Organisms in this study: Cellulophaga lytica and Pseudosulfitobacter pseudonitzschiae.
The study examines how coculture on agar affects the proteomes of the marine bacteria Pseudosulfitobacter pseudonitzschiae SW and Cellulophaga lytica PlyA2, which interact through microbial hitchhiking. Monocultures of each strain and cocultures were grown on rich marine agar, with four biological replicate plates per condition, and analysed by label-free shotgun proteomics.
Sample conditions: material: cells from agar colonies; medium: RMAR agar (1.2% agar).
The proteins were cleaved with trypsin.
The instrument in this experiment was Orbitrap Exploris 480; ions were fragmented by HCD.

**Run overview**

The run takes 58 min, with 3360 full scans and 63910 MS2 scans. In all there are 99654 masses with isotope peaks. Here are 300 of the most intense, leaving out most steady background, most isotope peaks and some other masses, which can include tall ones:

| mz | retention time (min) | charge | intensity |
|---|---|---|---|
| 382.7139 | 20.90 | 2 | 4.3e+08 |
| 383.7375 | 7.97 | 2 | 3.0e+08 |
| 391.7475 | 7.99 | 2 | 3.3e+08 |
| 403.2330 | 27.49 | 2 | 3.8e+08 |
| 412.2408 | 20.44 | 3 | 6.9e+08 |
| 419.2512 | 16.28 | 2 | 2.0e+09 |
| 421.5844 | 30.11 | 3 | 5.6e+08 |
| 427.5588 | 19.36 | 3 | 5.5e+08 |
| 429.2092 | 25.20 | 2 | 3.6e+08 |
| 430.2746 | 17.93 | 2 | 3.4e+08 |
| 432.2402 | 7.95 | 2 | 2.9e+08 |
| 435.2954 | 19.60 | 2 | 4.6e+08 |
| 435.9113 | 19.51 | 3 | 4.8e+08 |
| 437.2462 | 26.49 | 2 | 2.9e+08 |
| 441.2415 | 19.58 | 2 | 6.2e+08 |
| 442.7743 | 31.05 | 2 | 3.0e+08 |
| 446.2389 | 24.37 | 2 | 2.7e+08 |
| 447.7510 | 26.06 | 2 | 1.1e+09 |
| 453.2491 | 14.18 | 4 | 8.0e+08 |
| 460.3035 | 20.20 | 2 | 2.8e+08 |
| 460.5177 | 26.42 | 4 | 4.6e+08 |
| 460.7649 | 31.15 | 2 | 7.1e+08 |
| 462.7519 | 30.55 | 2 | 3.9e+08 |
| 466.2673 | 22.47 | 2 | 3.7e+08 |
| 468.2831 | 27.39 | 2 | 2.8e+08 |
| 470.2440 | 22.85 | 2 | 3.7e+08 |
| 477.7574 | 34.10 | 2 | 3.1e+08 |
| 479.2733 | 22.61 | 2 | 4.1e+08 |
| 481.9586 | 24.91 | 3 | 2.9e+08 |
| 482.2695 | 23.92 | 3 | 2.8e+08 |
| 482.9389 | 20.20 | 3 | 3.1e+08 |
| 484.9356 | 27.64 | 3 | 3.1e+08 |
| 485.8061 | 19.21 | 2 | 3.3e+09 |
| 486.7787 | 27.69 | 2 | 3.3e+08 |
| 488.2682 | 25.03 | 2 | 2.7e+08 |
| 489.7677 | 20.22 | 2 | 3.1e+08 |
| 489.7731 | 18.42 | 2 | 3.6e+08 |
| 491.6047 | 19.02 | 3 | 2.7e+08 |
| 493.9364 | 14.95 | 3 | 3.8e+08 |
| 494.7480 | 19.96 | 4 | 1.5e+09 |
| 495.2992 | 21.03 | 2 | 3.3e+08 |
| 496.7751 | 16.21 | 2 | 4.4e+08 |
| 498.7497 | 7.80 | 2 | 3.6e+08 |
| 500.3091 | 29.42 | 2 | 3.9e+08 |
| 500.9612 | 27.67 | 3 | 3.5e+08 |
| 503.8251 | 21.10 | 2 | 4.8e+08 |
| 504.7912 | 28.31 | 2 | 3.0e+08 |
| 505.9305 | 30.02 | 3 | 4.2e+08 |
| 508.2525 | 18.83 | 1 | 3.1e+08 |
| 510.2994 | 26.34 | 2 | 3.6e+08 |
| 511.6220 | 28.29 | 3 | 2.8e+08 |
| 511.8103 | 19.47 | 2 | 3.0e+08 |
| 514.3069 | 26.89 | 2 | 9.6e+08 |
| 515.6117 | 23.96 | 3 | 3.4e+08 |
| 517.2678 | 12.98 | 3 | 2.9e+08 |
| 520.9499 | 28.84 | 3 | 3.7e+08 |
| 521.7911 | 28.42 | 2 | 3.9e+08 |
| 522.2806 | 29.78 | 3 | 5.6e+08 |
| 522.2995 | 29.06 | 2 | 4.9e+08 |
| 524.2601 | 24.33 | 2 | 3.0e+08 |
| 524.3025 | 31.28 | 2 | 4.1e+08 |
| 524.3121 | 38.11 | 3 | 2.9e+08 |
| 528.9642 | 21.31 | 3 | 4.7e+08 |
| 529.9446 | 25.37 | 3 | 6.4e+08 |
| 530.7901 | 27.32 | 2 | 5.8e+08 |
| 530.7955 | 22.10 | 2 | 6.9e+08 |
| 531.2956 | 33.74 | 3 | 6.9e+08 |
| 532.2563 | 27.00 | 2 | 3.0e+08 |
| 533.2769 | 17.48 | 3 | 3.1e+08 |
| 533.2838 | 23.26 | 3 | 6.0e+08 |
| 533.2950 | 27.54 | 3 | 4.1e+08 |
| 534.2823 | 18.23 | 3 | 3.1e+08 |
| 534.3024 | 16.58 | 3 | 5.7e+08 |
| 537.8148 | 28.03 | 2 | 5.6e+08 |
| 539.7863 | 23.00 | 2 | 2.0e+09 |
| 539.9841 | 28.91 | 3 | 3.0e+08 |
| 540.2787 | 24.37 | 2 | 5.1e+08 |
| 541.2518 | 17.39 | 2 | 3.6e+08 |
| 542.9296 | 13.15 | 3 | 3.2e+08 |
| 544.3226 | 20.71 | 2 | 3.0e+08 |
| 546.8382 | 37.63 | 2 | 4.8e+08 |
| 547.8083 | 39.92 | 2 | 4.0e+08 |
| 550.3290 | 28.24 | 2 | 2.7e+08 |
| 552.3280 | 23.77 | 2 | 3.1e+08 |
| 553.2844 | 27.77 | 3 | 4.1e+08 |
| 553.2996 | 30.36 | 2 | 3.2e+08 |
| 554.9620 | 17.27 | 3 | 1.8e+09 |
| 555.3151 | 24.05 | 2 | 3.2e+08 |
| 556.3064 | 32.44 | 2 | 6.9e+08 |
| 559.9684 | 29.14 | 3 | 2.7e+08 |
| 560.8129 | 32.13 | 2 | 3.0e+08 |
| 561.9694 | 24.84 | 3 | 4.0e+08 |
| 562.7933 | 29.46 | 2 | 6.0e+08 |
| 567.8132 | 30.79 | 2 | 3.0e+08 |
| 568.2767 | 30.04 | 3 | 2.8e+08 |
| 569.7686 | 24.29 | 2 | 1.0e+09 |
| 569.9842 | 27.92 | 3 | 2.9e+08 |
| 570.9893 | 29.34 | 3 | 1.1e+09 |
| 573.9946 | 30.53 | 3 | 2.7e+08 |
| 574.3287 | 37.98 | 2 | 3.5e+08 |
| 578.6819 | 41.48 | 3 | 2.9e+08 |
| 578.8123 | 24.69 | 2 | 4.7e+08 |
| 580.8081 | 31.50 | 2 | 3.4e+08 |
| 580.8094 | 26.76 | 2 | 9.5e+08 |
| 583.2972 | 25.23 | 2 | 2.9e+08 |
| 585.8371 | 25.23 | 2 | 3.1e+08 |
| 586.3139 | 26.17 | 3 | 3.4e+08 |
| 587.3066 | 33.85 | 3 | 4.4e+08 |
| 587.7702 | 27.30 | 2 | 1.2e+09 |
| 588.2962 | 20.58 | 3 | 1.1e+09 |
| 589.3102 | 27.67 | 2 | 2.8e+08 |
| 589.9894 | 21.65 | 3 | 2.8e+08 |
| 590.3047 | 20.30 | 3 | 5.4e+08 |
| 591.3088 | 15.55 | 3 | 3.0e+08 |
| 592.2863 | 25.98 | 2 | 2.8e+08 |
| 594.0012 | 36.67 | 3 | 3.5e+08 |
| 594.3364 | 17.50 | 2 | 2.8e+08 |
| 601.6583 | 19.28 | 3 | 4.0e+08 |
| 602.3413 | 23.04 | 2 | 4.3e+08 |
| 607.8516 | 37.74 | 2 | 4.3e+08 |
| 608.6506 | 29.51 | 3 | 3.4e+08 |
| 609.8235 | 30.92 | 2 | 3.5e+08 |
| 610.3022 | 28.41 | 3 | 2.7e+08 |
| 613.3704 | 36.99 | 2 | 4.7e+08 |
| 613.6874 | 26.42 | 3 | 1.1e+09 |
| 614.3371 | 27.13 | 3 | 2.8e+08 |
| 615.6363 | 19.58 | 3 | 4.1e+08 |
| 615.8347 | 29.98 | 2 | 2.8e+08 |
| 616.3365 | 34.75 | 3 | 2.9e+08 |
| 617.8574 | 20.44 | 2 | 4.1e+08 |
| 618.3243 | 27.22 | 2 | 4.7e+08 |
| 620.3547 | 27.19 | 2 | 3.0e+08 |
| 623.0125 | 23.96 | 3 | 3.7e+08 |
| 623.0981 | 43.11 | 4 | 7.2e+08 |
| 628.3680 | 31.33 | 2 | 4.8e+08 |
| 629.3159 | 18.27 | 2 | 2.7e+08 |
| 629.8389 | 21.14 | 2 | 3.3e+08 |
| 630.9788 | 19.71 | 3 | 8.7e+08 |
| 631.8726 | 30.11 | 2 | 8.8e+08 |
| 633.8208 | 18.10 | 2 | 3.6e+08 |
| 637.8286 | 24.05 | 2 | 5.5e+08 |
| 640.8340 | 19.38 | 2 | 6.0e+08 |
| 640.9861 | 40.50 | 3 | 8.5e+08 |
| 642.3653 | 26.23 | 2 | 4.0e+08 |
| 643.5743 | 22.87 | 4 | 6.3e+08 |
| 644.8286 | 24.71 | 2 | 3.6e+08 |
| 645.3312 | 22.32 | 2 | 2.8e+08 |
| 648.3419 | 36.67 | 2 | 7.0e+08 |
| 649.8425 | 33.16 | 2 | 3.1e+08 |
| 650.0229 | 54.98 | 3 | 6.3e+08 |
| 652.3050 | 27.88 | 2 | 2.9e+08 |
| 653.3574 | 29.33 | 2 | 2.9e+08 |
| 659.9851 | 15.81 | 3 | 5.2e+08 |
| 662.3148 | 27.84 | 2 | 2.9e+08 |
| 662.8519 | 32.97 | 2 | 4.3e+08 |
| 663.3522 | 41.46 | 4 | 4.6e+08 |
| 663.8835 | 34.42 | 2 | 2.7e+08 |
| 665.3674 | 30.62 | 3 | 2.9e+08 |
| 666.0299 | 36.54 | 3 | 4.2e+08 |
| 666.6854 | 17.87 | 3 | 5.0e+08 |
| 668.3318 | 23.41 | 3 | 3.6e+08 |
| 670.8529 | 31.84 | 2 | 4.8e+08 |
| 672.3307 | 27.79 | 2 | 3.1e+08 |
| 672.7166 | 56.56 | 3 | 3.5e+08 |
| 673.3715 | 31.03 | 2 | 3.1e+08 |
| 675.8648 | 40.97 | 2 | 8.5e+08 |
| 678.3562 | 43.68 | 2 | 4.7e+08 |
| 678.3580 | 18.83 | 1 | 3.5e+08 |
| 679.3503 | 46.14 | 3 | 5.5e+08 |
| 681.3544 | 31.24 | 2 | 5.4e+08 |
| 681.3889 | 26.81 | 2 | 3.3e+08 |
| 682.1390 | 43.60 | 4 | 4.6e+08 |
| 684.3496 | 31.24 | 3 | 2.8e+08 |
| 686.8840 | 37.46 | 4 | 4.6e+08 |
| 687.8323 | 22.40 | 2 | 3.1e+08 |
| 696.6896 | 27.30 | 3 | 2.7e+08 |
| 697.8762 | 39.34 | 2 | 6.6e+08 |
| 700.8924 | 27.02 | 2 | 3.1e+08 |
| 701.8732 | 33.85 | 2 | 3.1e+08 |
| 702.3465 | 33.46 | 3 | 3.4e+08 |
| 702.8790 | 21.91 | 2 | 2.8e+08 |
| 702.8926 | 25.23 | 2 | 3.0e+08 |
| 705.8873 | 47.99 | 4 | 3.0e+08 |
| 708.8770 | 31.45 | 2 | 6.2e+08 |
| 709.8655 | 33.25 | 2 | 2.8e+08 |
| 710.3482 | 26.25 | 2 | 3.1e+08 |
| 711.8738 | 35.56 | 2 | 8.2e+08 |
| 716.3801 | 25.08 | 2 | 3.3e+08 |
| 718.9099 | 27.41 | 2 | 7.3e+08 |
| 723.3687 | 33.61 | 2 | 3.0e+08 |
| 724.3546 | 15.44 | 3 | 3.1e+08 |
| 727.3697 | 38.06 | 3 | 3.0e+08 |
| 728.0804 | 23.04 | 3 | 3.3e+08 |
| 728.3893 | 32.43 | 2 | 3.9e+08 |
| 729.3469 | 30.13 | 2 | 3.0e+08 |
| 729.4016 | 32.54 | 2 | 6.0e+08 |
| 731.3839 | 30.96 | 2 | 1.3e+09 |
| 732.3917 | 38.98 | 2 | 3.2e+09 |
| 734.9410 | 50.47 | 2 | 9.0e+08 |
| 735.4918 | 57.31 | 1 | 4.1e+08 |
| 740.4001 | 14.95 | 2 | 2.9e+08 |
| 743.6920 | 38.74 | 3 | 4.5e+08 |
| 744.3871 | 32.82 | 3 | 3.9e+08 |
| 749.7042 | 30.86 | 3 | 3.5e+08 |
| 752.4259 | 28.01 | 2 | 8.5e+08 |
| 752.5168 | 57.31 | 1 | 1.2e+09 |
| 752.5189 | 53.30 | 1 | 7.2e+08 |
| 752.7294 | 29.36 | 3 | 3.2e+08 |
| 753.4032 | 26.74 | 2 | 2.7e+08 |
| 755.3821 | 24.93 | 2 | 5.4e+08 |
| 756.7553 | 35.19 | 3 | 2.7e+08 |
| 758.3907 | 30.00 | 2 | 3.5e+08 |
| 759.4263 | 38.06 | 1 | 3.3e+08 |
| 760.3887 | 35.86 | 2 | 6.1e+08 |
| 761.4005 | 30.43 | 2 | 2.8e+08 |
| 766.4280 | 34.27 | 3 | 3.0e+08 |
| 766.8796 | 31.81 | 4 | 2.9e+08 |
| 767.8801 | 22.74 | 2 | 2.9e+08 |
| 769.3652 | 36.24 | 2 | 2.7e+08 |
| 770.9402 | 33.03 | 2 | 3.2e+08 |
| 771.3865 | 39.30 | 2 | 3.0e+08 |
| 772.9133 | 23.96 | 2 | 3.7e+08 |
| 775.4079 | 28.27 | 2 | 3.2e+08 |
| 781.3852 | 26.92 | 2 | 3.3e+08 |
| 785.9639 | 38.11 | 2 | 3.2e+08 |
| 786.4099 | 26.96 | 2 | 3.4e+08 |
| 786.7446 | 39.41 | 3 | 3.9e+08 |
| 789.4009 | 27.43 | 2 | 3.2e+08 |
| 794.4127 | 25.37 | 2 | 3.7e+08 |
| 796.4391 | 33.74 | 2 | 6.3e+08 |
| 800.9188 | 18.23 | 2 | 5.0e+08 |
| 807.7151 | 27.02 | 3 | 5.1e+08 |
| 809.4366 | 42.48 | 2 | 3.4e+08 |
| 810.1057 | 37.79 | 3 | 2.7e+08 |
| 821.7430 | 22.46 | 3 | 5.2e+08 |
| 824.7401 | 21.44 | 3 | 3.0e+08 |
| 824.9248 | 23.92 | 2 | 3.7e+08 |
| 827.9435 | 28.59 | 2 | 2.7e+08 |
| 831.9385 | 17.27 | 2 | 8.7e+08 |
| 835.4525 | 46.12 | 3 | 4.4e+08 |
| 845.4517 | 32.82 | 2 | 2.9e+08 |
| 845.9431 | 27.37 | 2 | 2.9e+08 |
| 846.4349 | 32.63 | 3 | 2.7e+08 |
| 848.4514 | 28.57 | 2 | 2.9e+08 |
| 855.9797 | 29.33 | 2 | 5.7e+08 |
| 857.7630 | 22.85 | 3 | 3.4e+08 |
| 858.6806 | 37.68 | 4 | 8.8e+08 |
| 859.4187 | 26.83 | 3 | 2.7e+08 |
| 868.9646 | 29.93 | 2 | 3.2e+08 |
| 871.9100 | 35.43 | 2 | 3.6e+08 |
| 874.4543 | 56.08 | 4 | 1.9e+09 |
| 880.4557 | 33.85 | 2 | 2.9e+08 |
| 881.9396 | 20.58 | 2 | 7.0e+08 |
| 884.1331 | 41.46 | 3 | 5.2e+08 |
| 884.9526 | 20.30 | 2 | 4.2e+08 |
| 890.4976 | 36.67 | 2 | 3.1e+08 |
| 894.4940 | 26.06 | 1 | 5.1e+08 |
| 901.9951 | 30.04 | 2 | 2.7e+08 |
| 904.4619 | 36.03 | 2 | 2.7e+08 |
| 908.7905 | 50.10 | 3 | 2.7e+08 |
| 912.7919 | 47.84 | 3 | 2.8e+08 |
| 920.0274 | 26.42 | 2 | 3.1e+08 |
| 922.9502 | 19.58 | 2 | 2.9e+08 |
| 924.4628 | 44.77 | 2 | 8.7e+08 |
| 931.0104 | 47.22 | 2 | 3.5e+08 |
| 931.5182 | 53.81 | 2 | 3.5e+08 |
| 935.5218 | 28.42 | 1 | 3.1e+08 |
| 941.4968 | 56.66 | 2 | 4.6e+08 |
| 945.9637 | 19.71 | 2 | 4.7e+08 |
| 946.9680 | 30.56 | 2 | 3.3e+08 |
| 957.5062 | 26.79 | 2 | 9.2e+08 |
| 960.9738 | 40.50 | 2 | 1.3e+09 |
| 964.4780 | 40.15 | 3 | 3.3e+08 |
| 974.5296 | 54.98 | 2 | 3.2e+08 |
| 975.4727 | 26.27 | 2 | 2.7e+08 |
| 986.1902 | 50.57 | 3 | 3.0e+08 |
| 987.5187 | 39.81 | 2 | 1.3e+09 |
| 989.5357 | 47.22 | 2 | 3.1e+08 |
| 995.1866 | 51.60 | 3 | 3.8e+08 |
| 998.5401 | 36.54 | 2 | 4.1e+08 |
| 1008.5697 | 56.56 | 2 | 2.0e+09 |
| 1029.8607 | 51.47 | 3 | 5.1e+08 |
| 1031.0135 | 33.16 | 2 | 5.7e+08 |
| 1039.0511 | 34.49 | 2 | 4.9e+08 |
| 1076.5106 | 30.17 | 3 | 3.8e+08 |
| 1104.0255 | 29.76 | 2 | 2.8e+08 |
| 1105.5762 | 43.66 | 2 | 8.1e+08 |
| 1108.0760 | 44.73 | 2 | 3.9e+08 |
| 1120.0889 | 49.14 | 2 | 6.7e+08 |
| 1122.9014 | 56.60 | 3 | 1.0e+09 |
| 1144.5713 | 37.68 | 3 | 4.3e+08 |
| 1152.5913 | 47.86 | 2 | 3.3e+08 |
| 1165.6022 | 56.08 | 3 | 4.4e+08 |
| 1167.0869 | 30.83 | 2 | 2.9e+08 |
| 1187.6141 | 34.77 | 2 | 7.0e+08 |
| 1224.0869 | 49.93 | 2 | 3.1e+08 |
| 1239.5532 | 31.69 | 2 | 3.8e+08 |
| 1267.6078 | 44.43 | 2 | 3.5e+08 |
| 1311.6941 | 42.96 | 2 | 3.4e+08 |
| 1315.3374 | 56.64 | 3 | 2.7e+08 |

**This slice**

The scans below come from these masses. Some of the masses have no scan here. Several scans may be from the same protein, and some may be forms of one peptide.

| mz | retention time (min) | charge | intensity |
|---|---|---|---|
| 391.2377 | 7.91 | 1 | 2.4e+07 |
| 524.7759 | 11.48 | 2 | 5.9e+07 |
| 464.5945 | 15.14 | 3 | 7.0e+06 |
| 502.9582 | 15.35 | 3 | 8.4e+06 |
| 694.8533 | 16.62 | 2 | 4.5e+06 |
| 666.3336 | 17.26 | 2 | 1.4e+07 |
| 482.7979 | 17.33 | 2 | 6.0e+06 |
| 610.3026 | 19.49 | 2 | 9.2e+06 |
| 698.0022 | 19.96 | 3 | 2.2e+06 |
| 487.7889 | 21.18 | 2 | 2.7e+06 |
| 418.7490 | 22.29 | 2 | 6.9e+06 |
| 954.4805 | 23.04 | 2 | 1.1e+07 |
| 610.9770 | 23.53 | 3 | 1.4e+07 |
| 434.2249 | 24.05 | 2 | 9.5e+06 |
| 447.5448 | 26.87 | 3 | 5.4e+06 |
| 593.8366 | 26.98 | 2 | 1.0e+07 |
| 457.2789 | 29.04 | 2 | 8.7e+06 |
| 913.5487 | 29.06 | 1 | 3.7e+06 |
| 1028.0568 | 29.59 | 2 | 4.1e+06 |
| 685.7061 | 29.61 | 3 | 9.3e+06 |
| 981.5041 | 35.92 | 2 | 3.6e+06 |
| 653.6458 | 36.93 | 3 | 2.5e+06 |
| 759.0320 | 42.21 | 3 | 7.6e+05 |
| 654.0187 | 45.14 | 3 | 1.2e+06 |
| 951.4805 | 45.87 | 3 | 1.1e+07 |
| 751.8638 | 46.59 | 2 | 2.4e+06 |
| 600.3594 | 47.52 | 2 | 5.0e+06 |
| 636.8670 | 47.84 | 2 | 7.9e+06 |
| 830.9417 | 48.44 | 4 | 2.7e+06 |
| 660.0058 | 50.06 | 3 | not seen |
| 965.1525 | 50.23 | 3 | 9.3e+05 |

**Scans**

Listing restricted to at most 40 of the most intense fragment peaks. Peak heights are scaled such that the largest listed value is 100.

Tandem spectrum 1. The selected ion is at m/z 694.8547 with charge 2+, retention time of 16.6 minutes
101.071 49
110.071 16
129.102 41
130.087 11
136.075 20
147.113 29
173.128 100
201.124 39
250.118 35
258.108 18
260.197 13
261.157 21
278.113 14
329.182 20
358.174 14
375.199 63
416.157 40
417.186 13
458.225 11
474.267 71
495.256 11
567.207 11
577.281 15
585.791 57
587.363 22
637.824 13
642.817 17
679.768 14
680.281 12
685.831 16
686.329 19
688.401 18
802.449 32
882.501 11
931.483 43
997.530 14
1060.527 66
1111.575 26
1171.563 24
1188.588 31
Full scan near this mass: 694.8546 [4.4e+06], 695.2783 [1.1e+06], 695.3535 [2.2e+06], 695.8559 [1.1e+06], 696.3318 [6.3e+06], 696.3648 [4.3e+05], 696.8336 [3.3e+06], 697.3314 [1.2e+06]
Assigned peaks: a2 173.128; y4 474.267; y9 1060.527; y3 375.199; y10-H2O²⁺ 585.791; imm. Q 101.071; y8 931.483; y1-H2O 129.102; b2 201.124; y7 802.449; y10 1188.588; y1 147.113; y10-NH3 1171.563; y2 261.157; b3 329.182; int(QE) 258.108; y6 688.401; y3-NH3 358.174; b4 458.225; y1-NH3 130.087
Rank 1: SLQEENTIVNNK [near certain, 99%]

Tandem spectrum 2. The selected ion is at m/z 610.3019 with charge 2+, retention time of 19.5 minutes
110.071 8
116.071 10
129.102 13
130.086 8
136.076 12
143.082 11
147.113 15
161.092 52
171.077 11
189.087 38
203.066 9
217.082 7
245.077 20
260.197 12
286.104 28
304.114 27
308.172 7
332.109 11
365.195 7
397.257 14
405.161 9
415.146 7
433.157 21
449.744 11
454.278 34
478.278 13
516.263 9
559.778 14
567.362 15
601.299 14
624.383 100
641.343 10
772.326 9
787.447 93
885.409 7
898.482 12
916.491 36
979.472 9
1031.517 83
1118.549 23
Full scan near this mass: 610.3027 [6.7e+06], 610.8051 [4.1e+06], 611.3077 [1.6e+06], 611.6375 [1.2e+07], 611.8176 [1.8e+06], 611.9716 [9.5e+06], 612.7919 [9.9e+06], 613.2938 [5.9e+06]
Assigned peaks: y6 624.383; y7 787.447; y9 1031.517; a2 161.092; b2 189.087; y8 916.491; y4 454.278; b3-H2O 286.104; b3 304.114; y10 1118.549; b4 433.157; int(DE) 245.077; y1 147.113; y5 567.362; y10²⁺ 559.778; prec-H2O²⁺ 601.299; y3 397.257; y1-H2O 129.102; imm. Y 136.076; y8-H2O 898.482; y2 260.197; int(SDE) 332.109; b2-H2O 171.077; y8-H2O²⁺ 449.744; a4 405.161; y9²⁺ 516.263; int(SD) 203.066; y1-NH3 130.086; imm. H 110.071; int(DE-CO) 217.082; int(LGH) 308.172; b4-H2O 415.146; int(GLGH) 365.195
Rank 1: TSDEYGLGHLK [near certain, 99%]

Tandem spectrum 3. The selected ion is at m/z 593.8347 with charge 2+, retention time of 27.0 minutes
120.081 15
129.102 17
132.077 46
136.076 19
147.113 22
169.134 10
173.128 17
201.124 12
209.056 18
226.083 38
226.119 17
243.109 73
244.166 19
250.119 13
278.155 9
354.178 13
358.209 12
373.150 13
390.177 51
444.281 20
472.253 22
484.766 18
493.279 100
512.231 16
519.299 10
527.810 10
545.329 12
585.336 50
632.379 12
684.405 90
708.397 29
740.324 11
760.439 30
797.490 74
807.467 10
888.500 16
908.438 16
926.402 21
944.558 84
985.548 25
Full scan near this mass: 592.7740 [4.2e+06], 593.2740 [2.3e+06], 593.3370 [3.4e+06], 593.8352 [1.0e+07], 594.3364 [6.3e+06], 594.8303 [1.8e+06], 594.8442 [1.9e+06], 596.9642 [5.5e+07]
Assigned peaks: y6 684.405; y8 944.558; y7 797.490; b2 243.109; b3 390.177; y5 585.336; b2-NH3 226.083; y4 472.253; y1 147.113; y2 244.166; y1-H2O 129.102; imm. F 120.081; b3-NH3 373.150; y3 358.209
Rank 1: NQFIVLNNPK [near certain, 99%]

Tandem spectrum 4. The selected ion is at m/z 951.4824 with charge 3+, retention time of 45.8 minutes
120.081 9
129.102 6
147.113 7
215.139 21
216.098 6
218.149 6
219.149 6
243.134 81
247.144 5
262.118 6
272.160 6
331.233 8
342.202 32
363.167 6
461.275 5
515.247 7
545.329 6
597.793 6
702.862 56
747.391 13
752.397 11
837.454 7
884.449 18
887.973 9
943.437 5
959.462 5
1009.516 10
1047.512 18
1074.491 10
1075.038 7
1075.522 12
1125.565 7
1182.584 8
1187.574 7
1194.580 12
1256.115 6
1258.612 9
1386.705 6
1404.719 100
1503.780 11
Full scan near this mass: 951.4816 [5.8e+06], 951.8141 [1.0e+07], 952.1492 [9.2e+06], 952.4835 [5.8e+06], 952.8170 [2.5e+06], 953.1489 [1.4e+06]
Assigned peaks: y12 1404.719; b2 243.134; y12²⁺ 702.862; b3 342.202; a2 215.139; y8 884.449; y9 1047.512; y7 747.391; y10 1194.580; y13²⁺ 752.397; y13 1503.780; y18²⁺ 1009.516; y16²⁺ 887.973; imm. F 120.081; y21²⁺ 1182.584; y3 331.233; y15²⁺ 837.454; y1 147.113; y20²⁺ 1125.565; y19²⁺ 1075.038; y22²⁺ 1256.115; int(FN) 262.118; y2 218.149; int(NT) 216.098; y10²⁺ 597.793; int(FNT) 363.167; int(VF-CO) 219.149; y1-H2O 129.102; int(TGL) 272.160; y5 545.329; y12-H2O 1386.705; int(VF) 247.144
Rank 1: IEVFNTMNETGLVPLFYHSDVDLAK [near certain, 99%]

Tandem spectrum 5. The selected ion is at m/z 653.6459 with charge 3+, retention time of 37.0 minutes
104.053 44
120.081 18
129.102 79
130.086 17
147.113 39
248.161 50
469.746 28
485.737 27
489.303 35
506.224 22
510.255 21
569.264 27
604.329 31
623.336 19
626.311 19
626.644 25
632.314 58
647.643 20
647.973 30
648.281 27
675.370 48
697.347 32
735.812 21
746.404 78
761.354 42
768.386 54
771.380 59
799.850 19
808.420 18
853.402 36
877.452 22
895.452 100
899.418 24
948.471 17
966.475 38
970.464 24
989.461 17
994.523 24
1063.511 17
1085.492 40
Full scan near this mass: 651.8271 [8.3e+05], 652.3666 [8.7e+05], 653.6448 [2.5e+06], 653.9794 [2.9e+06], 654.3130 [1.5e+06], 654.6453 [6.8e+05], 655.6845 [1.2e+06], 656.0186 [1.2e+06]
Assigned peaks: -
Rank 1: no confident match
Several fragments fit a peptide of similar m/z: GVMLSHNNLVSNALESFK, charge 3, m/z 654.01; its peaks: y1 147.113; y4 510.255; y5 623.336; y7 808.420; b8 853.402; y8 895.452; y9 994.523

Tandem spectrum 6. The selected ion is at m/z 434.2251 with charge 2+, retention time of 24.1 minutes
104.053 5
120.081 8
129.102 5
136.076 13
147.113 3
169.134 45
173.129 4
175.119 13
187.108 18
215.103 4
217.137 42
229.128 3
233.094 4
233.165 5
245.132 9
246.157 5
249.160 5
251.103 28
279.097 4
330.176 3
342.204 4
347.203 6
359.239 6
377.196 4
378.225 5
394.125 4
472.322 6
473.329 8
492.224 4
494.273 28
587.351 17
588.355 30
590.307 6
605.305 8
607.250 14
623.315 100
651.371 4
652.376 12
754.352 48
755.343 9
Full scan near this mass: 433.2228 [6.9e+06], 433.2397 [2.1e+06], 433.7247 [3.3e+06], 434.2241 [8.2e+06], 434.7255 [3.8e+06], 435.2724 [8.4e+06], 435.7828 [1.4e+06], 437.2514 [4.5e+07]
Assigned peaks: y5 623.315; y6 754.352; a2 217.137; y4 494.273; y1 175.119; b2 245.132; y5-H2O 605.305; imm. F 120.081; y3 347.203; y2 246.157; imm. M 104.053; y2-NH3 229.128; y3-NH3 330.176
Rank 1: LMEFTAR [near certain, 99%]
Looks chimeric with: DYDIIAR, charge 2, m/z 433.22; its peaks: b2 279.097; y3 359.239; b3 394.125; y4 472.322; y5 587.351

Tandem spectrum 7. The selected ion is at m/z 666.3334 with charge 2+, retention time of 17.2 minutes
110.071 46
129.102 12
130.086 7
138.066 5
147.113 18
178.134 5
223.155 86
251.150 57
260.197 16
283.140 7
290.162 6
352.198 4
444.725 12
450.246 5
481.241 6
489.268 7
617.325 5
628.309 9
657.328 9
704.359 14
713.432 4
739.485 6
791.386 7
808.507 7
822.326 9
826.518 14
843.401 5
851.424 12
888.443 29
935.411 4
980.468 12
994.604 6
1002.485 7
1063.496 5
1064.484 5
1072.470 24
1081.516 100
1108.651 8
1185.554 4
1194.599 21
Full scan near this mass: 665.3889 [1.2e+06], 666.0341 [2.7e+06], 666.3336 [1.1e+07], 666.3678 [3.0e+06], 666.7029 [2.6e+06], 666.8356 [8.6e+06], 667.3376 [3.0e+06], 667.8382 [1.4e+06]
Assigned peaks: y9 1081.516; a2 223.155; b2 251.150; imm. H 110.071; b9 1072.470; y10 1194.599; y1 147.113; y2 260.197; y6 704.359; y1-H2O 129.102; y8 980.468; y7 851.424; prec-H2O²⁺ 657.328; b5 628.309; y1-NH3 130.086; y4 489.268; b4 481.241; y9-NH3 1064.484; y9-H2O 1063.496; b7 843.401; y5 617.325; b3 352.198; b10 1185.554
Rank 1: HITEFSQNDIK [near certain, 99%]
Looks chimeric with: RKVEILSPANPSSDNLQK, charge 3, m/z 666.03; its peaks: b6 739.485; y7 791.386; b7 826.518; y8 888.443; b9 994.604; y9 1002.485; b10 1108.651

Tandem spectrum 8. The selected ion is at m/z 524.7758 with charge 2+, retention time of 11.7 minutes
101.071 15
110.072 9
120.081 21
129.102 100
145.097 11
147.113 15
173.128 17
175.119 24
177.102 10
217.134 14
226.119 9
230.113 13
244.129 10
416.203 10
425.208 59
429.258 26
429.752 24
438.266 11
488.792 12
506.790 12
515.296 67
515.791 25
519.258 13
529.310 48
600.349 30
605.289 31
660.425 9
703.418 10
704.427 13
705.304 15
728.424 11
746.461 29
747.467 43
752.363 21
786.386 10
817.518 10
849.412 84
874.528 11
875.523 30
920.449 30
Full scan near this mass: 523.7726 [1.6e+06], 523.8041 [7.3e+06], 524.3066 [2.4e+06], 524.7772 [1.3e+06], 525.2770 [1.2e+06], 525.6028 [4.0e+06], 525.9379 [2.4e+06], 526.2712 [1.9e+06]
Assigned peaks: y1-H2O 129.102; y8 849.412; y8²⁺ 425.208; y9 920.449; y1 147.113; b8²⁺ 416.203
Rank 1: KAMSNIEGAK [toss-up, 55%]

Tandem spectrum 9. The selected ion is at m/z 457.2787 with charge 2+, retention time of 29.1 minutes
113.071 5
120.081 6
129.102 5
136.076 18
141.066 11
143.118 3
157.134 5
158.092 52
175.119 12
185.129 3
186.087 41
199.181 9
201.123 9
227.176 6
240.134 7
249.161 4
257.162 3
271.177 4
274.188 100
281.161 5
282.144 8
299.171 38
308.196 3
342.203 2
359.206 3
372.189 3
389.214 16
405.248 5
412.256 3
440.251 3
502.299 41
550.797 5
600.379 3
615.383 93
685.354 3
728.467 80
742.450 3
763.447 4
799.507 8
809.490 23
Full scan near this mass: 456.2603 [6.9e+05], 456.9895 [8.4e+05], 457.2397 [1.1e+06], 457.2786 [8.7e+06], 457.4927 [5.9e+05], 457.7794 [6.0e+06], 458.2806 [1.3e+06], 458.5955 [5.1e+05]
Assigned peaks: y2 274.188; y5 615.383; y6 728.467; a2 158.092; b2 186.087; y4 502.299; b3 299.171; y3 389.214; y1 175.119; int(LL-CO) 199.181; b3-NH3 282.144; y7 799.507; int(LL) 227.176; b3-H2O 281.161; int(AL-CO) 157.134; a3 271.177; y2-NH3 257.162; y5²⁺ 308.196; int(AL) 185.129; b4 412.256; y3-NH3 372.189; int(LID) 342.203
Rank 1: NALLIDVR [near certain, 99%]

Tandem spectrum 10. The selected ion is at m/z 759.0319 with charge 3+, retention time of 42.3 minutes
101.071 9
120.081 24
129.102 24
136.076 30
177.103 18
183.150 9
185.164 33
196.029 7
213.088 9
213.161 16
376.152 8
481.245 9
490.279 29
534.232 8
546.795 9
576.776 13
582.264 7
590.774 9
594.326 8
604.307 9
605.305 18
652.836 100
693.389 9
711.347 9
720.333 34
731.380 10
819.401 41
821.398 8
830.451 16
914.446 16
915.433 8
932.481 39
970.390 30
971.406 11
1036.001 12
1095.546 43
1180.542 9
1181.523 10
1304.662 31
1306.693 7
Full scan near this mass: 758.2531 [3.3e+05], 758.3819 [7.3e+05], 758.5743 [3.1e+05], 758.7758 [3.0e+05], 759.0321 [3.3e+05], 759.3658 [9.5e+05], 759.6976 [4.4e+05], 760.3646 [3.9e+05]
Assigned peaks: -
Rank 1: unknown

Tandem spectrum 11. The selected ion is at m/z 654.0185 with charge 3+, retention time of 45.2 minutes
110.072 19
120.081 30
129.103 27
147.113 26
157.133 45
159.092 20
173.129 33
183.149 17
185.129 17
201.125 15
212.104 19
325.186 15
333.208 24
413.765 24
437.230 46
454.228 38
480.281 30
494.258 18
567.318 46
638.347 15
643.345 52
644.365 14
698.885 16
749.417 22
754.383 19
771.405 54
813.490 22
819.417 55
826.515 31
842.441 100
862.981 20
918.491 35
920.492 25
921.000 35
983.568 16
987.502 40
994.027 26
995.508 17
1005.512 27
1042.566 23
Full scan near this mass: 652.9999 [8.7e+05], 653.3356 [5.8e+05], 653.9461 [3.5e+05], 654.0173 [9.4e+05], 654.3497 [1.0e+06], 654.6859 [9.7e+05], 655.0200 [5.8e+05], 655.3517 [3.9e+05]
Assigned peaks: y7 842.441; b7 819.417; y6 771.405; y5 643.345; b3 437.230; int(LA-CO) 157.133; b9-H2O 987.502; b8 918.491; int(SL-CO) 173.129; imm. F 120.081; y4 480.281; y1-H2O 129.103; b9 1005.512; y1 147.113; y9 1042.566; imm. W 159.092; imm. H 110.072; y6-NH3 754.383; b9-H2O²⁺ 494.258; int(LA) 185.129; int(SL) 201.125
Rank 1: WLHPDIGVSLAQYFSVK [near certain, 99%]

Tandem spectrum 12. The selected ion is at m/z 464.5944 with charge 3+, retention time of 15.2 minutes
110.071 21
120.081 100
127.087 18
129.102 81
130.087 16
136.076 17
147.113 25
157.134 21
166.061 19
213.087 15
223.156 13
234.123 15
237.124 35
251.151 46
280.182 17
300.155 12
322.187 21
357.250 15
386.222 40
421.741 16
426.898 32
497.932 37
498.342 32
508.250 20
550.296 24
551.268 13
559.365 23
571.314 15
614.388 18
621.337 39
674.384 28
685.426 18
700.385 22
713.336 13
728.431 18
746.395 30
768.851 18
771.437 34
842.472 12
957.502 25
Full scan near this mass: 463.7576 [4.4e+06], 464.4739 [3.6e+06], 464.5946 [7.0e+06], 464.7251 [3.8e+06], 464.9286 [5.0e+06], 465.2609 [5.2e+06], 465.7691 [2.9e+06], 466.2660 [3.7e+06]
Assigned peaks: y1-H2O 129.102; b2 251.151; y7²⁺ 386.222; b6 621.337; y7 771.437; y12³⁺ 426.898; y6 674.384; y9 957.502; y1 147.113; b5 550.296; b7-H2O 700.385; b3 322.187; imm. H 110.071; y5²⁺ 280.182; y1-NH3 130.087; y8²⁺ 421.741; y11²⁺ 571.314; int(PD) 213.087; a2 223.156; int(AID) 300.155; y8 842.472
Rank 1: LHAIDAPDGLKNK [near certain, 99%]

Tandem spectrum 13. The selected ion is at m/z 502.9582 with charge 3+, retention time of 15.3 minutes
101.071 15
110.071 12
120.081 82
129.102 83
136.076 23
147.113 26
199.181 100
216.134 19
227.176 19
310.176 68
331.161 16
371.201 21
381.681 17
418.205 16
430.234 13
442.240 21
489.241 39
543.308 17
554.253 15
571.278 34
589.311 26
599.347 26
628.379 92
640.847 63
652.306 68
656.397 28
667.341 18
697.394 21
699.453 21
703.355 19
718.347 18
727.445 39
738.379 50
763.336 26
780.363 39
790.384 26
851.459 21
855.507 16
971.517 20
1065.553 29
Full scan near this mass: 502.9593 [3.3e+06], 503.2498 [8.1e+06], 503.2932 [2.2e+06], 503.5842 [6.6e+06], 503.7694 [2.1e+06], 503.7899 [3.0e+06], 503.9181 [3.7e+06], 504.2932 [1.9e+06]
Assigned peaks: a2 199.181; y1-H2O 129.102; y2 310.176; y11²⁺ 640.847; y6 738.379; y9 1065.553; b6 656.397; b11²⁺ 599.347; y1 147.113; imm. Y 136.076; y7 851.459; y12²⁺ 697.394; b2 227.176; y5 667.341; int(SKD) 331.161; int(SKDV) 430.234
Rank 1: LISKDVIANKDYK [near certain, 99%]
Looks chimeric with: RIVTTGVQYANER, charge 3, m/z 502.94; its peaks: y3 418.205; y4 489.241; b6 628.379; y5 652.306; b7 727.445; y6 780.363; b8 855.507

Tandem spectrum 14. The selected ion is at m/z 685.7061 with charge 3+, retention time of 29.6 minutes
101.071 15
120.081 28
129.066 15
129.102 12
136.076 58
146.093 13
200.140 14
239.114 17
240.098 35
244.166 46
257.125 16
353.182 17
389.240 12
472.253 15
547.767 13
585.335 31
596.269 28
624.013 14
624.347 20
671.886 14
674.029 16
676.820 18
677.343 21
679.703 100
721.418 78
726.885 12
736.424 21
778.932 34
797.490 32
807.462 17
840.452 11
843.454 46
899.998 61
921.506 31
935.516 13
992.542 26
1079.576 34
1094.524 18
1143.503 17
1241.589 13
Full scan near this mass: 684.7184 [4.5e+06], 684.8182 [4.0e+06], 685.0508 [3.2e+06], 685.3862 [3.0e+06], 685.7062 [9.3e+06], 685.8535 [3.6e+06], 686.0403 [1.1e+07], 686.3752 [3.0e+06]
Against scan 3, this peptide measures about 868.44 Da heavier. Shared peaks include scan 3's y2, y4, y5 and y7.
Assigned peaks: prec-H2O³⁺ 679.703; y12²⁺ 721.418; y15²⁺ 899.998; y14²⁺ 843.454; y2 244.166; b2-NH3 240.098; y13²⁺ 778.932; y7 797.490; y5 585.335; imm. F 120.081; b5-H2O 596.269; b9-NH3 1094.524; b2-H2O 239.114; b3-NH3 353.182; b2 257.125; a1 101.071; y4 472.253; y11²⁺ 671.886; b10-NH3 1241.589; b9-NH3²⁺ 547.767; y1-H2O 129.102; b12-H2O²⁺ 726.885; b14-H2O²⁺ 840.452
Rank 1: QQLEDVRNQFIVLNNPK [near certain, 99%]
Looks chimeric with: AGYSANASFILEK, charge 2, m/z 685.85; its peaks: b2 129.066; y3 389.240; y6 736.424; y7 807.462; y8 921.506; y9 992.542; y10 1079.576

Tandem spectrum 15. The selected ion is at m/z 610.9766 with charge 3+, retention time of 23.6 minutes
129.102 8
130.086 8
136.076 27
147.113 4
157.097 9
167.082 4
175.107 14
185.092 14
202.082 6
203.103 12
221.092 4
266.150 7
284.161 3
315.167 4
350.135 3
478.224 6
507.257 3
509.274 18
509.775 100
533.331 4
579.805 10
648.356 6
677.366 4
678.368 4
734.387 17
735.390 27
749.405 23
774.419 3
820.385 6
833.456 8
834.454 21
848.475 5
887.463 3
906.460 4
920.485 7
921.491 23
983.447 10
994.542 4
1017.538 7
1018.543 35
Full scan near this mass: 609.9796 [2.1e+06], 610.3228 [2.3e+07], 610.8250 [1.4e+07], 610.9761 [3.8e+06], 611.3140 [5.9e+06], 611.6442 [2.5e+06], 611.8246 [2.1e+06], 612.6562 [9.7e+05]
Assigned peaks: -
Rank 1: unidentified
Several fragments fit a peptide of similar m/z: TTPSVGGLATGMK, charge 2, m/z 610.32; its peaks: y1 147.113; b2 203.103; y5 507.257; y7 677.366; y8 734.387; y9 833.456; y10 920.485; y11 1017.538

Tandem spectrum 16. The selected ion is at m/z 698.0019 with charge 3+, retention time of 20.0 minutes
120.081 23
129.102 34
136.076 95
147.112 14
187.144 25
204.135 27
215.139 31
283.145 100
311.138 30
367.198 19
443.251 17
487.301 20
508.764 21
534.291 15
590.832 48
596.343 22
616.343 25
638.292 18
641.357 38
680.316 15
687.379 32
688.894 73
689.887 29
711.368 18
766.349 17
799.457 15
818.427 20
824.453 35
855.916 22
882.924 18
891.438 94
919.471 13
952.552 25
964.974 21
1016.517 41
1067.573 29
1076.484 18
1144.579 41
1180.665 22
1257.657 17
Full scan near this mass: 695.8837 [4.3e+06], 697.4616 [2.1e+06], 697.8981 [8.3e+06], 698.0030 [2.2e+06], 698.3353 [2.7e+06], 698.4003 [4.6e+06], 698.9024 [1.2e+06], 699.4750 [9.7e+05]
Assigned peaks: a2 283.145; imm. Y 136.076; y17²⁺ 891.438; y11 1144.579; y9 1016.517; y6 687.379; b2 311.138; y5 616.343; imm. F 120.081; y16²⁺ 855.916; y18²⁺ 964.974; y9²⁺ 508.764; y7 818.427; y4 487.301; y17-NH3²⁺ 882.924; b10 1076.484; y12 1257.657; y8 919.471
Rank 1: YFASDNHLGAPTMAESKPR [near certain, 99%]

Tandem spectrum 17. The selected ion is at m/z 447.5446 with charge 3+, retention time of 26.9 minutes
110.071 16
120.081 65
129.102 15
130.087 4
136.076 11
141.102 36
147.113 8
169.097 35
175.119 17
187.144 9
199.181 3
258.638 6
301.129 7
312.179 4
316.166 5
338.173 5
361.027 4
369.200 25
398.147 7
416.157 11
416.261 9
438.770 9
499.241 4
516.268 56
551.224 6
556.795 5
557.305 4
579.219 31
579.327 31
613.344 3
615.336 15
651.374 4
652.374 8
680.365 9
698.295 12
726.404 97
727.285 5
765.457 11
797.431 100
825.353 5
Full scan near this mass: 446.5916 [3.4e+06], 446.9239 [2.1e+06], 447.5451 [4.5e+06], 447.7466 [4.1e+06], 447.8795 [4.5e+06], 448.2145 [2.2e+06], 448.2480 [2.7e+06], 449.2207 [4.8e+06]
Assigned peaks: imm. F 120.081; y4 516.268; b4 579.219; y3 369.200; y1 175.119; imm. H 110.071; y5 615.336; imm. Y 136.076; b3 416.157; b2 301.129; b3-H2O 398.147; a4 551.224; y4²⁺ 258.638; b6 825.353; y4-NH3 499.241; y2 312.179
Rank 1: HYDYFVFGHR [near certain, 99%]

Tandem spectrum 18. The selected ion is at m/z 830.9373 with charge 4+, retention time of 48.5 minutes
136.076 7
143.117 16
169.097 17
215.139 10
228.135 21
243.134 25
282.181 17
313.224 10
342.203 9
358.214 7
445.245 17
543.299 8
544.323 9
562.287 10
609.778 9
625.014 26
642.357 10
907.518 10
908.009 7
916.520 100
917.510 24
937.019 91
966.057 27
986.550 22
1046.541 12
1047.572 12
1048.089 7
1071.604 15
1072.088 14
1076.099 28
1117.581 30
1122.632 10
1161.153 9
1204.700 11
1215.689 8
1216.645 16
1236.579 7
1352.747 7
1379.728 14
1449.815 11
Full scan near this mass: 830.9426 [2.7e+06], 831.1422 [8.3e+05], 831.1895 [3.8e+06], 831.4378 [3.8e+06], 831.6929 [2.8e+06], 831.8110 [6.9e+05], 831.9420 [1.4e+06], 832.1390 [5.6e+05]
Against scan 4, this peptide measures about 468.29 Da heavier. Shared peaks include that scan's b2 and b3. Shifted by that mass, divided by the ion's charge: that scan's y7 to 1215.689 (y11 here), y8 to 1352.747 (y12 here), y12²⁺ to 937.019 (y16²⁺ here), y13²⁺ to 986.550 (y17²⁺ here), y15²⁺ to 1071.604 (y19²⁺ here).
Assigned peaks: y16²⁺ 937.019; y16³⁺ 625.014; b2 243.134; y17²⁺ 986.550; y19²⁺ 1071.604; a2 215.139; int(LAK) 313.224; b3 342.203; y11 1215.689; int(PLF) 358.214; imm. Y 136.076; b11 1236.579; y12 1352.747
Rank 1: IEVFNTMNETGLVPLFYHSDVDLAKNILK [very likely, 90%]

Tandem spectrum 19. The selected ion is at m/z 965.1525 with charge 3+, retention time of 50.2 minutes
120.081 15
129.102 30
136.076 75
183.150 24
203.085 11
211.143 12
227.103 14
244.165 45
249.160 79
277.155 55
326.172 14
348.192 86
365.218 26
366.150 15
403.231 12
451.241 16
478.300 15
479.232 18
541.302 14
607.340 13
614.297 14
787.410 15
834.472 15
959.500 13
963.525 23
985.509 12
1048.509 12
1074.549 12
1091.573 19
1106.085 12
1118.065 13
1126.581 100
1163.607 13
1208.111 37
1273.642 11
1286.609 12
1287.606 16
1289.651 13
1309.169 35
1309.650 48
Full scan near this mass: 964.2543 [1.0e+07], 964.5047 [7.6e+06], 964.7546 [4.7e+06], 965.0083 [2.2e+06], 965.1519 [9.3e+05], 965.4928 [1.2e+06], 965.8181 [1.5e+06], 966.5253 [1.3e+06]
Assigned peaks: y19²⁺ 1126.581; b3 348.192; a2 249.160; imm. Y 136.076; b2 277.155; y20²⁺ 1208.111; y22²⁺ 1309.169; y1-H2O 129.102; y3 365.218; y8 963.525; y9 1091.573; b4 479.232; a4 451.241; int(AMY) 366.150; y4 478.300; imm. F 120.081; y7 834.472; int(PEV) 326.172; int(PE) 227.103; int(PEVSK) 541.302; y5 607.340; y19-NH3²⁺ 1118.065; y9-NH3 1074.549; y21²⁺ 1273.642; int(AM) 203.085
Rank 1: YIAMYPEVSKTYNELQENLEIFAK [very likely, 90%]

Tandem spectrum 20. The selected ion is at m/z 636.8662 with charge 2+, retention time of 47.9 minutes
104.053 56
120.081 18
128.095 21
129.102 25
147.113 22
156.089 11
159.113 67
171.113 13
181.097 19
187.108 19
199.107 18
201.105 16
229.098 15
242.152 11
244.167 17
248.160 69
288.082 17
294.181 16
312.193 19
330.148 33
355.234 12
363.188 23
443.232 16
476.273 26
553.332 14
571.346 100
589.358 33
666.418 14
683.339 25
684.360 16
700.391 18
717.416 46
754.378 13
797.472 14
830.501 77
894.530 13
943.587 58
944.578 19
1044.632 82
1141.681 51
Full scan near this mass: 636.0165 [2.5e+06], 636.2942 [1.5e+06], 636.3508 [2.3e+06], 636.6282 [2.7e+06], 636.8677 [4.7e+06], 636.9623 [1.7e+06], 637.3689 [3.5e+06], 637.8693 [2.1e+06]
Assigned peaks: y10²⁺ 571.346; y9 1044.632; y7 830.501; y2 248.160; y8 943.587; imm. M 104.053; y10 1141.681; y6 717.416; b3 330.148; y5 589.358; y4 476.273; y1-H2O 129.102; y3 363.188; y1 147.113; int(PT-H2O) 181.097; int(PTL) 312.193; int(PT) 199.107; y6-NH3 700.391; b4 443.232; a2 201.105; int(PTL-H2O) 294.181; b2 229.098; int(PTLLQI) 666.418; int(PTLLQ) 553.332; int(PT-CO) 171.113; int(LLQ) 355.234; int(LQ) 242.152
Rank 1: MPTLLQILDTK [near certain, 99%]

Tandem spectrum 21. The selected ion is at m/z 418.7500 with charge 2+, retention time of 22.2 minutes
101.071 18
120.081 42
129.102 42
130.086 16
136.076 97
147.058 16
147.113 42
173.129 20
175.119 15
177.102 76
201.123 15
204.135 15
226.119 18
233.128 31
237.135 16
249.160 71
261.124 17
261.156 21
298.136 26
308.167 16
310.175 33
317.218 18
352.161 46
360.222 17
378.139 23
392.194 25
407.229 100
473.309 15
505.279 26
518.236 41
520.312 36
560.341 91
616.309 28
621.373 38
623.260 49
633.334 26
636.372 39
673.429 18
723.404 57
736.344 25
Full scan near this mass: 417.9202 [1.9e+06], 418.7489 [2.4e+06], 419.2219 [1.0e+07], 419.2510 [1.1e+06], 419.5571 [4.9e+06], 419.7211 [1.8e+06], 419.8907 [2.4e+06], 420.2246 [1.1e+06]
Assigned peaks: imm. Y 136.076; y6 723.404; y1-H2O 129.102; y1 147.113; y5 636.372; y5-NH3²⁺ 310.175; a2 173.129; y3 360.222; y1-NH3 130.086; y4 473.309; b2 201.123
Rank 1: LSYINVK [very likely, 90%]

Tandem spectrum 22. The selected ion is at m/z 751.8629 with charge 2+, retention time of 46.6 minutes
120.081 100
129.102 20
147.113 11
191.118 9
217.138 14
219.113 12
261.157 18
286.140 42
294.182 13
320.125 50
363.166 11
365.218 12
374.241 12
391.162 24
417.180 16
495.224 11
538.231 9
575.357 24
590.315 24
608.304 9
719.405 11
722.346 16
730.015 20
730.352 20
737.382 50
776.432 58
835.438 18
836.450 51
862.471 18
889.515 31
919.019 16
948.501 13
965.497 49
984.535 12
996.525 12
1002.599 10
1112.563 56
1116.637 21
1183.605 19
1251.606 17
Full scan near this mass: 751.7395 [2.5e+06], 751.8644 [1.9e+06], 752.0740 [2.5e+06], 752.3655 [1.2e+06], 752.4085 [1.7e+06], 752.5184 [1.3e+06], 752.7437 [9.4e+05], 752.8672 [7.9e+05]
Assigned peaks: imm. F 120.081; y9 1112.563; y7 836.450; b3 320.125; y6 737.382; y8 965.497; b4 391.162; y5 590.315; y1-H2O 129.102; y10 1183.605; y2 261.157; y3 374.241; int(FA) 219.113; y1 147.113; int(FAFE) 495.224; a4 363.166; b5 538.231; int(FA-CO) 191.118
Rank 1: GDFAFEVFSELNK [near certain, 99%]
Looks chimeric with: GDIMLLEDHINLLGGSPLAFK, charge 3, m/z 751.74; its peaks: b3 286.140; y2 294.182; y3 365.218; b4 417.180; y5 575.357; y8 776.432; y9 889.515; y10 1002.599; y11 1116.637; b11 1251.606

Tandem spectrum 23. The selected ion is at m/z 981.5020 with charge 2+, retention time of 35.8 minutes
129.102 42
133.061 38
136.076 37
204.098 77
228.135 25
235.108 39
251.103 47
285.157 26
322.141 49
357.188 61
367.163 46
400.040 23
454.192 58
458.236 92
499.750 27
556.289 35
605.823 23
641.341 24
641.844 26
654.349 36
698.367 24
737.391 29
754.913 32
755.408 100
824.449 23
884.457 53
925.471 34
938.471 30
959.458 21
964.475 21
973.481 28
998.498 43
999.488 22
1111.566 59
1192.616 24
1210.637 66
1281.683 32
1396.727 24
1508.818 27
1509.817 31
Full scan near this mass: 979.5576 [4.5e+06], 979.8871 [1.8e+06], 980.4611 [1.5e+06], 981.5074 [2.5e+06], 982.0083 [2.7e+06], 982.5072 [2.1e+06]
Assigned peaks: b8 755.408; b5 458.236; y2 204.098; b12 1210.637; b4 357.188; b11 1111.566; y4 454.192; b9 884.457; int(SYA) 322.141; int(SY) 251.103; y3 367.163; b10 998.498; int(YA) 235.108; y1 133.061; imm. Y 136.076; int(PTVENI) 654.349; b11²⁺ 556.289; b13 1281.683; b15²⁺ 754.913; b15 13C 1509.817; b8-H2O 737.391; b15 1508.818; b10²⁺ 499.750; int(VAN) 285.157; b13²⁺ 13C 641.844; int(NI) 228.135; b12-H2O 1192.616; b14²⁺ 698.367; b13²⁺ 641.341; b12²⁺ 605.823
Rank 1: GGNKTPTVENIVANISYAN [near certain, 99%]

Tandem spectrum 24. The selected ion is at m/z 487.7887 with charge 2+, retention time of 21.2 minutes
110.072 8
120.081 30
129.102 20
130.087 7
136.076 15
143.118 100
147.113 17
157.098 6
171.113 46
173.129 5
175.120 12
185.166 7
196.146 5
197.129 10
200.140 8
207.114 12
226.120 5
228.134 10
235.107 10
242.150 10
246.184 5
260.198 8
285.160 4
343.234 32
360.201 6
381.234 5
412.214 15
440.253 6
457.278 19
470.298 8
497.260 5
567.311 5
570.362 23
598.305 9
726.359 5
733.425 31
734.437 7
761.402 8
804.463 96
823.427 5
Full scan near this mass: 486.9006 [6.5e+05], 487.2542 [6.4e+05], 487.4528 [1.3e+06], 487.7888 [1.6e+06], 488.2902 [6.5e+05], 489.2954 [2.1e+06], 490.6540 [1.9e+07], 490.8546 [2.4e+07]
Assigned peaks: a2 143.118; y7 804.463; b2 171.113; y3 343.234; y6 733.425; y5 570.362; y1-H2O 129.102; y4 457.278; y1 147.113; imm. Y 136.076; int(AY-CO) 207.114; b3 242.150; int(IN) 228.134; int(PV) 197.129; int(AY) 235.107; int(IN-CO) 200.140; y1-NH3 130.087; y4-NH3 440.253; y2 246.184
Rank 1: AVAYINPVK [near certain, 99%]

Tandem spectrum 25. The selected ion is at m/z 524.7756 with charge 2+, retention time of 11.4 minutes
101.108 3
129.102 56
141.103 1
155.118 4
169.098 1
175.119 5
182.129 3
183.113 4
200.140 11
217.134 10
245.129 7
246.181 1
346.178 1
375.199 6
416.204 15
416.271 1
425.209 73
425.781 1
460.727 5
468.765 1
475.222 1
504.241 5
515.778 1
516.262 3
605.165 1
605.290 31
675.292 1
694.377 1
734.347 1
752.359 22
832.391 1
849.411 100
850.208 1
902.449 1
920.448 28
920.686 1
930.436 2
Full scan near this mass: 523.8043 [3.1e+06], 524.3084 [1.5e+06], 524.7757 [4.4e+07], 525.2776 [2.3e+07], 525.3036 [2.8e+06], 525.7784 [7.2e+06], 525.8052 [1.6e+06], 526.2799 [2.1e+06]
Assigned peaks: y8 849.411; y8²⁺ 425.209; y1-H2O 129.102; y9 920.448; b8²⁺ 416.204; b2 200.140; y9²⁺ 460.727; b2-NH3 183.113; b2-H2O 182.129; prec-NH3²⁺ 516.262; a1 101.108; y8-NH3 832.391
Rank 1: KAMSNIEGAK [toss-up, 40%]

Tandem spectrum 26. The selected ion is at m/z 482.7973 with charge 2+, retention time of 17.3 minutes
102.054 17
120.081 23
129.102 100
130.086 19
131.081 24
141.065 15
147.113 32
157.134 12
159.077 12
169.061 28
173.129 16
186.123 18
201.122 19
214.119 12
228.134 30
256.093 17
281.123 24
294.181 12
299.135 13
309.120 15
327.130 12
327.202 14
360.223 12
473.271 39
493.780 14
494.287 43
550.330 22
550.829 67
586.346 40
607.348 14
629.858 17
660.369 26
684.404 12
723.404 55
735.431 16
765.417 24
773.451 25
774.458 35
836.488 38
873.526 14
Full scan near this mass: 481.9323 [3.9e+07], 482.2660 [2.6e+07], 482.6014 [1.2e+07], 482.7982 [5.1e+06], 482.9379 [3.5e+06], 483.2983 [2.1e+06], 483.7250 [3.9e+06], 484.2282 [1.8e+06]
Relative to scan 21, this peptide measures about 128.09 Da heavier. Shared peaks include scan 21's y1, y3 and y6.
Assigned peaks: y1-H2O 129.102; y6 723.404; y7 836.488; y1 147.113; y1-NH3 130.086; y3 360.223; b5-H2O²⁺ 294.181
Rank 1: KLSYINVK [very likely, 85%]

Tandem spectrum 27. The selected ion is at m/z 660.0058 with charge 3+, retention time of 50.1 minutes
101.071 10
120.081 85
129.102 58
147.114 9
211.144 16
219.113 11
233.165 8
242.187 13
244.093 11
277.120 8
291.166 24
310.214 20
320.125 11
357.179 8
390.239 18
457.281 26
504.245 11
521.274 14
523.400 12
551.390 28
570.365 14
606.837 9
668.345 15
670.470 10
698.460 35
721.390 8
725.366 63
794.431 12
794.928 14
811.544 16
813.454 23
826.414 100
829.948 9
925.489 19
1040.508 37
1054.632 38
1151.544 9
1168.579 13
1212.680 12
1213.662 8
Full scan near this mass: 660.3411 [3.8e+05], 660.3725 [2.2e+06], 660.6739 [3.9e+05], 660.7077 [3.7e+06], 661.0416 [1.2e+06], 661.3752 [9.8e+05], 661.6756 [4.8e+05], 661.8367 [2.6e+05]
Compared with scan 22, the neutral mass is about 475.28 Da heavier. Shared peaks include that scan's b3 and y1. Moved by the same mass: that scan's y6 to 1212.680 (y10 here).
Assigned peaks: imm. F 120.081; y1-H2O 129.102; y13²⁺ 13C 794.928; y10 1212.680; y13²⁺ 794.431; b3 320.125; y1 147.114; y10²⁺ 606.837; y14²⁺ 829.948
Rank 1: GDFAFEVFSELNKYAIK [very likely, 90%]
Looks chimeric with: KIPLVFLQDVTGFMVGSK, charge 3, m/z 660.37; its peaks: b2 242.187; y3 291.166; y4 390.239; y6 668.345; b6 698.460; y7 725.366; y8 826.414; y9 925.489; b9 1054.632; y11 1168.579

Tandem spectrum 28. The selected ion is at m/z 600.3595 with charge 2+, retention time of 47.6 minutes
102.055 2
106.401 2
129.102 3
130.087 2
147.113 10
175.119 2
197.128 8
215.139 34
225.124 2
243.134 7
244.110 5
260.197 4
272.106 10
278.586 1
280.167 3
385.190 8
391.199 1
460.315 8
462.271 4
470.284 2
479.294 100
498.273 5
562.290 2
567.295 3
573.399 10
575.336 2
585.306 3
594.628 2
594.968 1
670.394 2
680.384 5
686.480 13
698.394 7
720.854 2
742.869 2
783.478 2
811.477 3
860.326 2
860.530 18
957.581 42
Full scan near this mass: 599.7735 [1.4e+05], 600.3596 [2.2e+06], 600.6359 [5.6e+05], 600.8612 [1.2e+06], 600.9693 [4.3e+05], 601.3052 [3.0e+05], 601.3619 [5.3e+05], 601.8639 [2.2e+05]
Assigned peaks: y8²⁺ 479.294; y8 957.581; a2 215.139; y7 860.530; y6 686.480; y5 573.399; int(PC[+71.0371]) 272.106; y1 147.113; int(LPC[+71.0371]) 385.190; y4 460.315; b2 243.134; int(PC[+71.0371]ILSL) 698.394; int(PC[+71.0371]-CO) 244.110; int(LPC[+71.0371]I) 498.273; y2 260.197; int(PC[+71.0371]ILS) 585.306; y1-H2O 129.102; y1-NH3 130.087; b2-H2O 225.124; a1 102.055; y8-H2O²⁺ 470.284
Rank 1: ELPC[+71.0371]ILSLLK [very likely, 90%]

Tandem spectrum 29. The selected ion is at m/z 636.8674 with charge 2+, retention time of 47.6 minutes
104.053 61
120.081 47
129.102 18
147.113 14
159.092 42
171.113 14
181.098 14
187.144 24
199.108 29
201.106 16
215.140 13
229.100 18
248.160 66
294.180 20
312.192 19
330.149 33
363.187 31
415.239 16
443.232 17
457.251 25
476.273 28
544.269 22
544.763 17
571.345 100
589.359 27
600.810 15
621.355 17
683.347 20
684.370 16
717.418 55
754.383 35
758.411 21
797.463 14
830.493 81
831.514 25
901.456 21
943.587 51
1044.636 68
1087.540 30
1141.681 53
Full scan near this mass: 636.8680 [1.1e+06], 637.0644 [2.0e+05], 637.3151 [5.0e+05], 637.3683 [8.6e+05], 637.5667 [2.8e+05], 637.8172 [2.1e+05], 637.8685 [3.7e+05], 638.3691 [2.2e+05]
Same precursor as scan 20 and at about the same time. Shared peaks include scan 20's y4, y5, y6, y7, y8, y9, y10 and y10²⁺.
Assigned peaks: y10²⁺ 571.345; y7 830.493; y9 1044.636; y2 248.160; imm. M 104.053; y6 717.418; y10 1141.681; y8 943.587; b3 330.149; y3 363.187; int(PT) 199.108; y4 476.273; y5 589.359; int(TL-CO) 187.144; int(PTL-H2O) 294.180; int(PTL) 312.192; y1-H2O 129.102; b2 229.100; b4 443.232; a2 201.106; b6 684.370; a4 415.239; int(PT-CO) 171.113; y1 147.113; b7 797.463; int(PT-H2O) 181.098; int(TL) 215.140
Rank 1: MPTLLQILDTK [near certain, 99%]
Looks chimeric with: SVRNPEAFWEEIAEEHFLWR, charge 4, m/z 637.06; its peaks: b4 457.251; y4 621.355; b6 683.347; b7 754.383; y5 758.411; b8 901.456

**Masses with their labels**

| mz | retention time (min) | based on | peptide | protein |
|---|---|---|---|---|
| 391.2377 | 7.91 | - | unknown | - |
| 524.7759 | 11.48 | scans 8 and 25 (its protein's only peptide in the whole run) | KAMSNIEGAK (uncertain) | PD-(D/E)XK nuclease superfamily protein (F0RDN2), if the peptide is right (rests on one peptide) |
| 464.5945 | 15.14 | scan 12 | LHAIDAPDGLKNK | RNA polymerase sigma-70 factor (F0RAM7) |
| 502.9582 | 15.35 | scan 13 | LISKDVIANKDYK | KDPG and KHG aldolase (F0RGX8) |
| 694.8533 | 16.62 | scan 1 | SLQEENTIVNNK | RNA polymerase sigma-70 factor (F0RAM7) |
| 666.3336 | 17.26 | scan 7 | HITEFSQNDIK | Rhodanese-like protein (F0RED4) |
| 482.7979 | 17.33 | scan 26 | KLSYINVK | RNA polymerase sigma-70 factor (F0RAM7) |
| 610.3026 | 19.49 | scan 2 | TSDEYGLGHLK | Rhodanese-like protein (F0RED4) |
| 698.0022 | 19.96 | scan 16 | YFASDNHLGAPTMAESKPR | Metallophosphoesterase (F0RG64) |
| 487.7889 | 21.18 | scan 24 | AVAYINPVK | RNA polymerase sigma-70 factor (F0RAM7) |
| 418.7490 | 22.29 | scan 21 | LSYINVK | RNA polymerase sigma-70 factor (F0RAM7) |
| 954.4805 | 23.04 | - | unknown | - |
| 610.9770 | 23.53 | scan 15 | unknown | - |
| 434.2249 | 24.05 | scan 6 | LMEFTAR | KDPG and KHG aldolase (F0RGX8) |
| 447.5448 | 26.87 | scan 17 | HYDYFVFGHR | Metallophosphoesterase (F0RG64) |
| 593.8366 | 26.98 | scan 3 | NQFIVLNNPK | RNA polymerase sigma-70 factor (F0RAM7) |
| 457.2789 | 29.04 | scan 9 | NALLIDVR | Rhodanese-like protein (F0RED4) |
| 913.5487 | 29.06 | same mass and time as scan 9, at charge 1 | NALLIDVR | Rhodanese-like protein (F0RED4) |
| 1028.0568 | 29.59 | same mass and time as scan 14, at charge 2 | QQLEDVRNQFIVLNNPK | RNA polymerase sigma-70 factor (F0RAM7) |
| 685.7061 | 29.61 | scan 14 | QQLEDVRNQFIVLNNPK | RNA polymerase sigma-70 factor (F0RAM7) |
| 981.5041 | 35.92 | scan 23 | GGNKTPTVENIVANISYAN | RNA polymerase sigma-70 factor (F0RAM7) |
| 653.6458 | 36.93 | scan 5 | unknown | - |
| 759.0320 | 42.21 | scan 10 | unknown | - |
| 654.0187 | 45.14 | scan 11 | WLHPDIGVSLAQYFSVK | Metallophosphoesterase (F0RG64) |
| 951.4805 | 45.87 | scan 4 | IEVFNTMNETGLVPLFYHSDVDLAK | KDPG and KHG aldolase (F0RGX8) |
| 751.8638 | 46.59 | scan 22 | GDFAFEVFSELNK | KDPG and KHG aldolase (F0RGX8) |
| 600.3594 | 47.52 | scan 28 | ELPC[+71.0371]ILSLLK | Deoxyinosine 3'endonuclease (Endonuclease V)-like protein (F0REE5) |
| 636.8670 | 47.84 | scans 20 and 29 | MPTLLQILDTK | Deoxyinosine 3'endonuclease (Endonuclease V)-like protein (F0REE5) |
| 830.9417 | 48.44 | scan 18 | IEVFNTMNETGLVPLFYHSDVDLAKNILK | KDPG and KHG aldolase (F0RGX8) |
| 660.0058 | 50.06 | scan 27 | GDFAFEVFSELNKYAIK | KDPG and KHG aldolase (F0RGX8) |
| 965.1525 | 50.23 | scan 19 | YIAMYPEVSKTYNELQENLEIFAK | RNA polymerase sigma-70 factor (F0RAM7) |

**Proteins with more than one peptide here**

- Scans 1, 3, 12, 14, 19, 21, 23, 24 and 26: 9 peptides of RNA polymerase sigma-70 factor (Celly_0585, F0RAM7). These scans cover residues 33-69, 111-122, 132-148, 165-181 and 236-254 of its 254 residues.
- Scans 2, 7 and 9: 3 peptides of Rhodanese-like protein (Celly_2088, F0RED4). These scans cover residues 24-53 of its 116 residues.
- Scans 4, 6, 13, 18, 22 and 27: 6 peptides of KDPG and KHG aldolase (Celly_2364, F0RGX8). These scans cover residues 7-35, 44-67 and 192-204 of its 223 residues.
- Scans 11, 16 and 17: 3 peptides of Metallophosphoesterase (Celly_1202, F0RG64). These scans cover residues 13-31, 157-173 and 205-214 of its 255 residues.
- Scans 20, 28 and 29: 2 peptides of Deoxyinosine 3'endonuclease (Endonuclease V)-like protein (Celly_2099, F0REE5). These scans cover residues 52-61 and 153-163 of its 167 residues.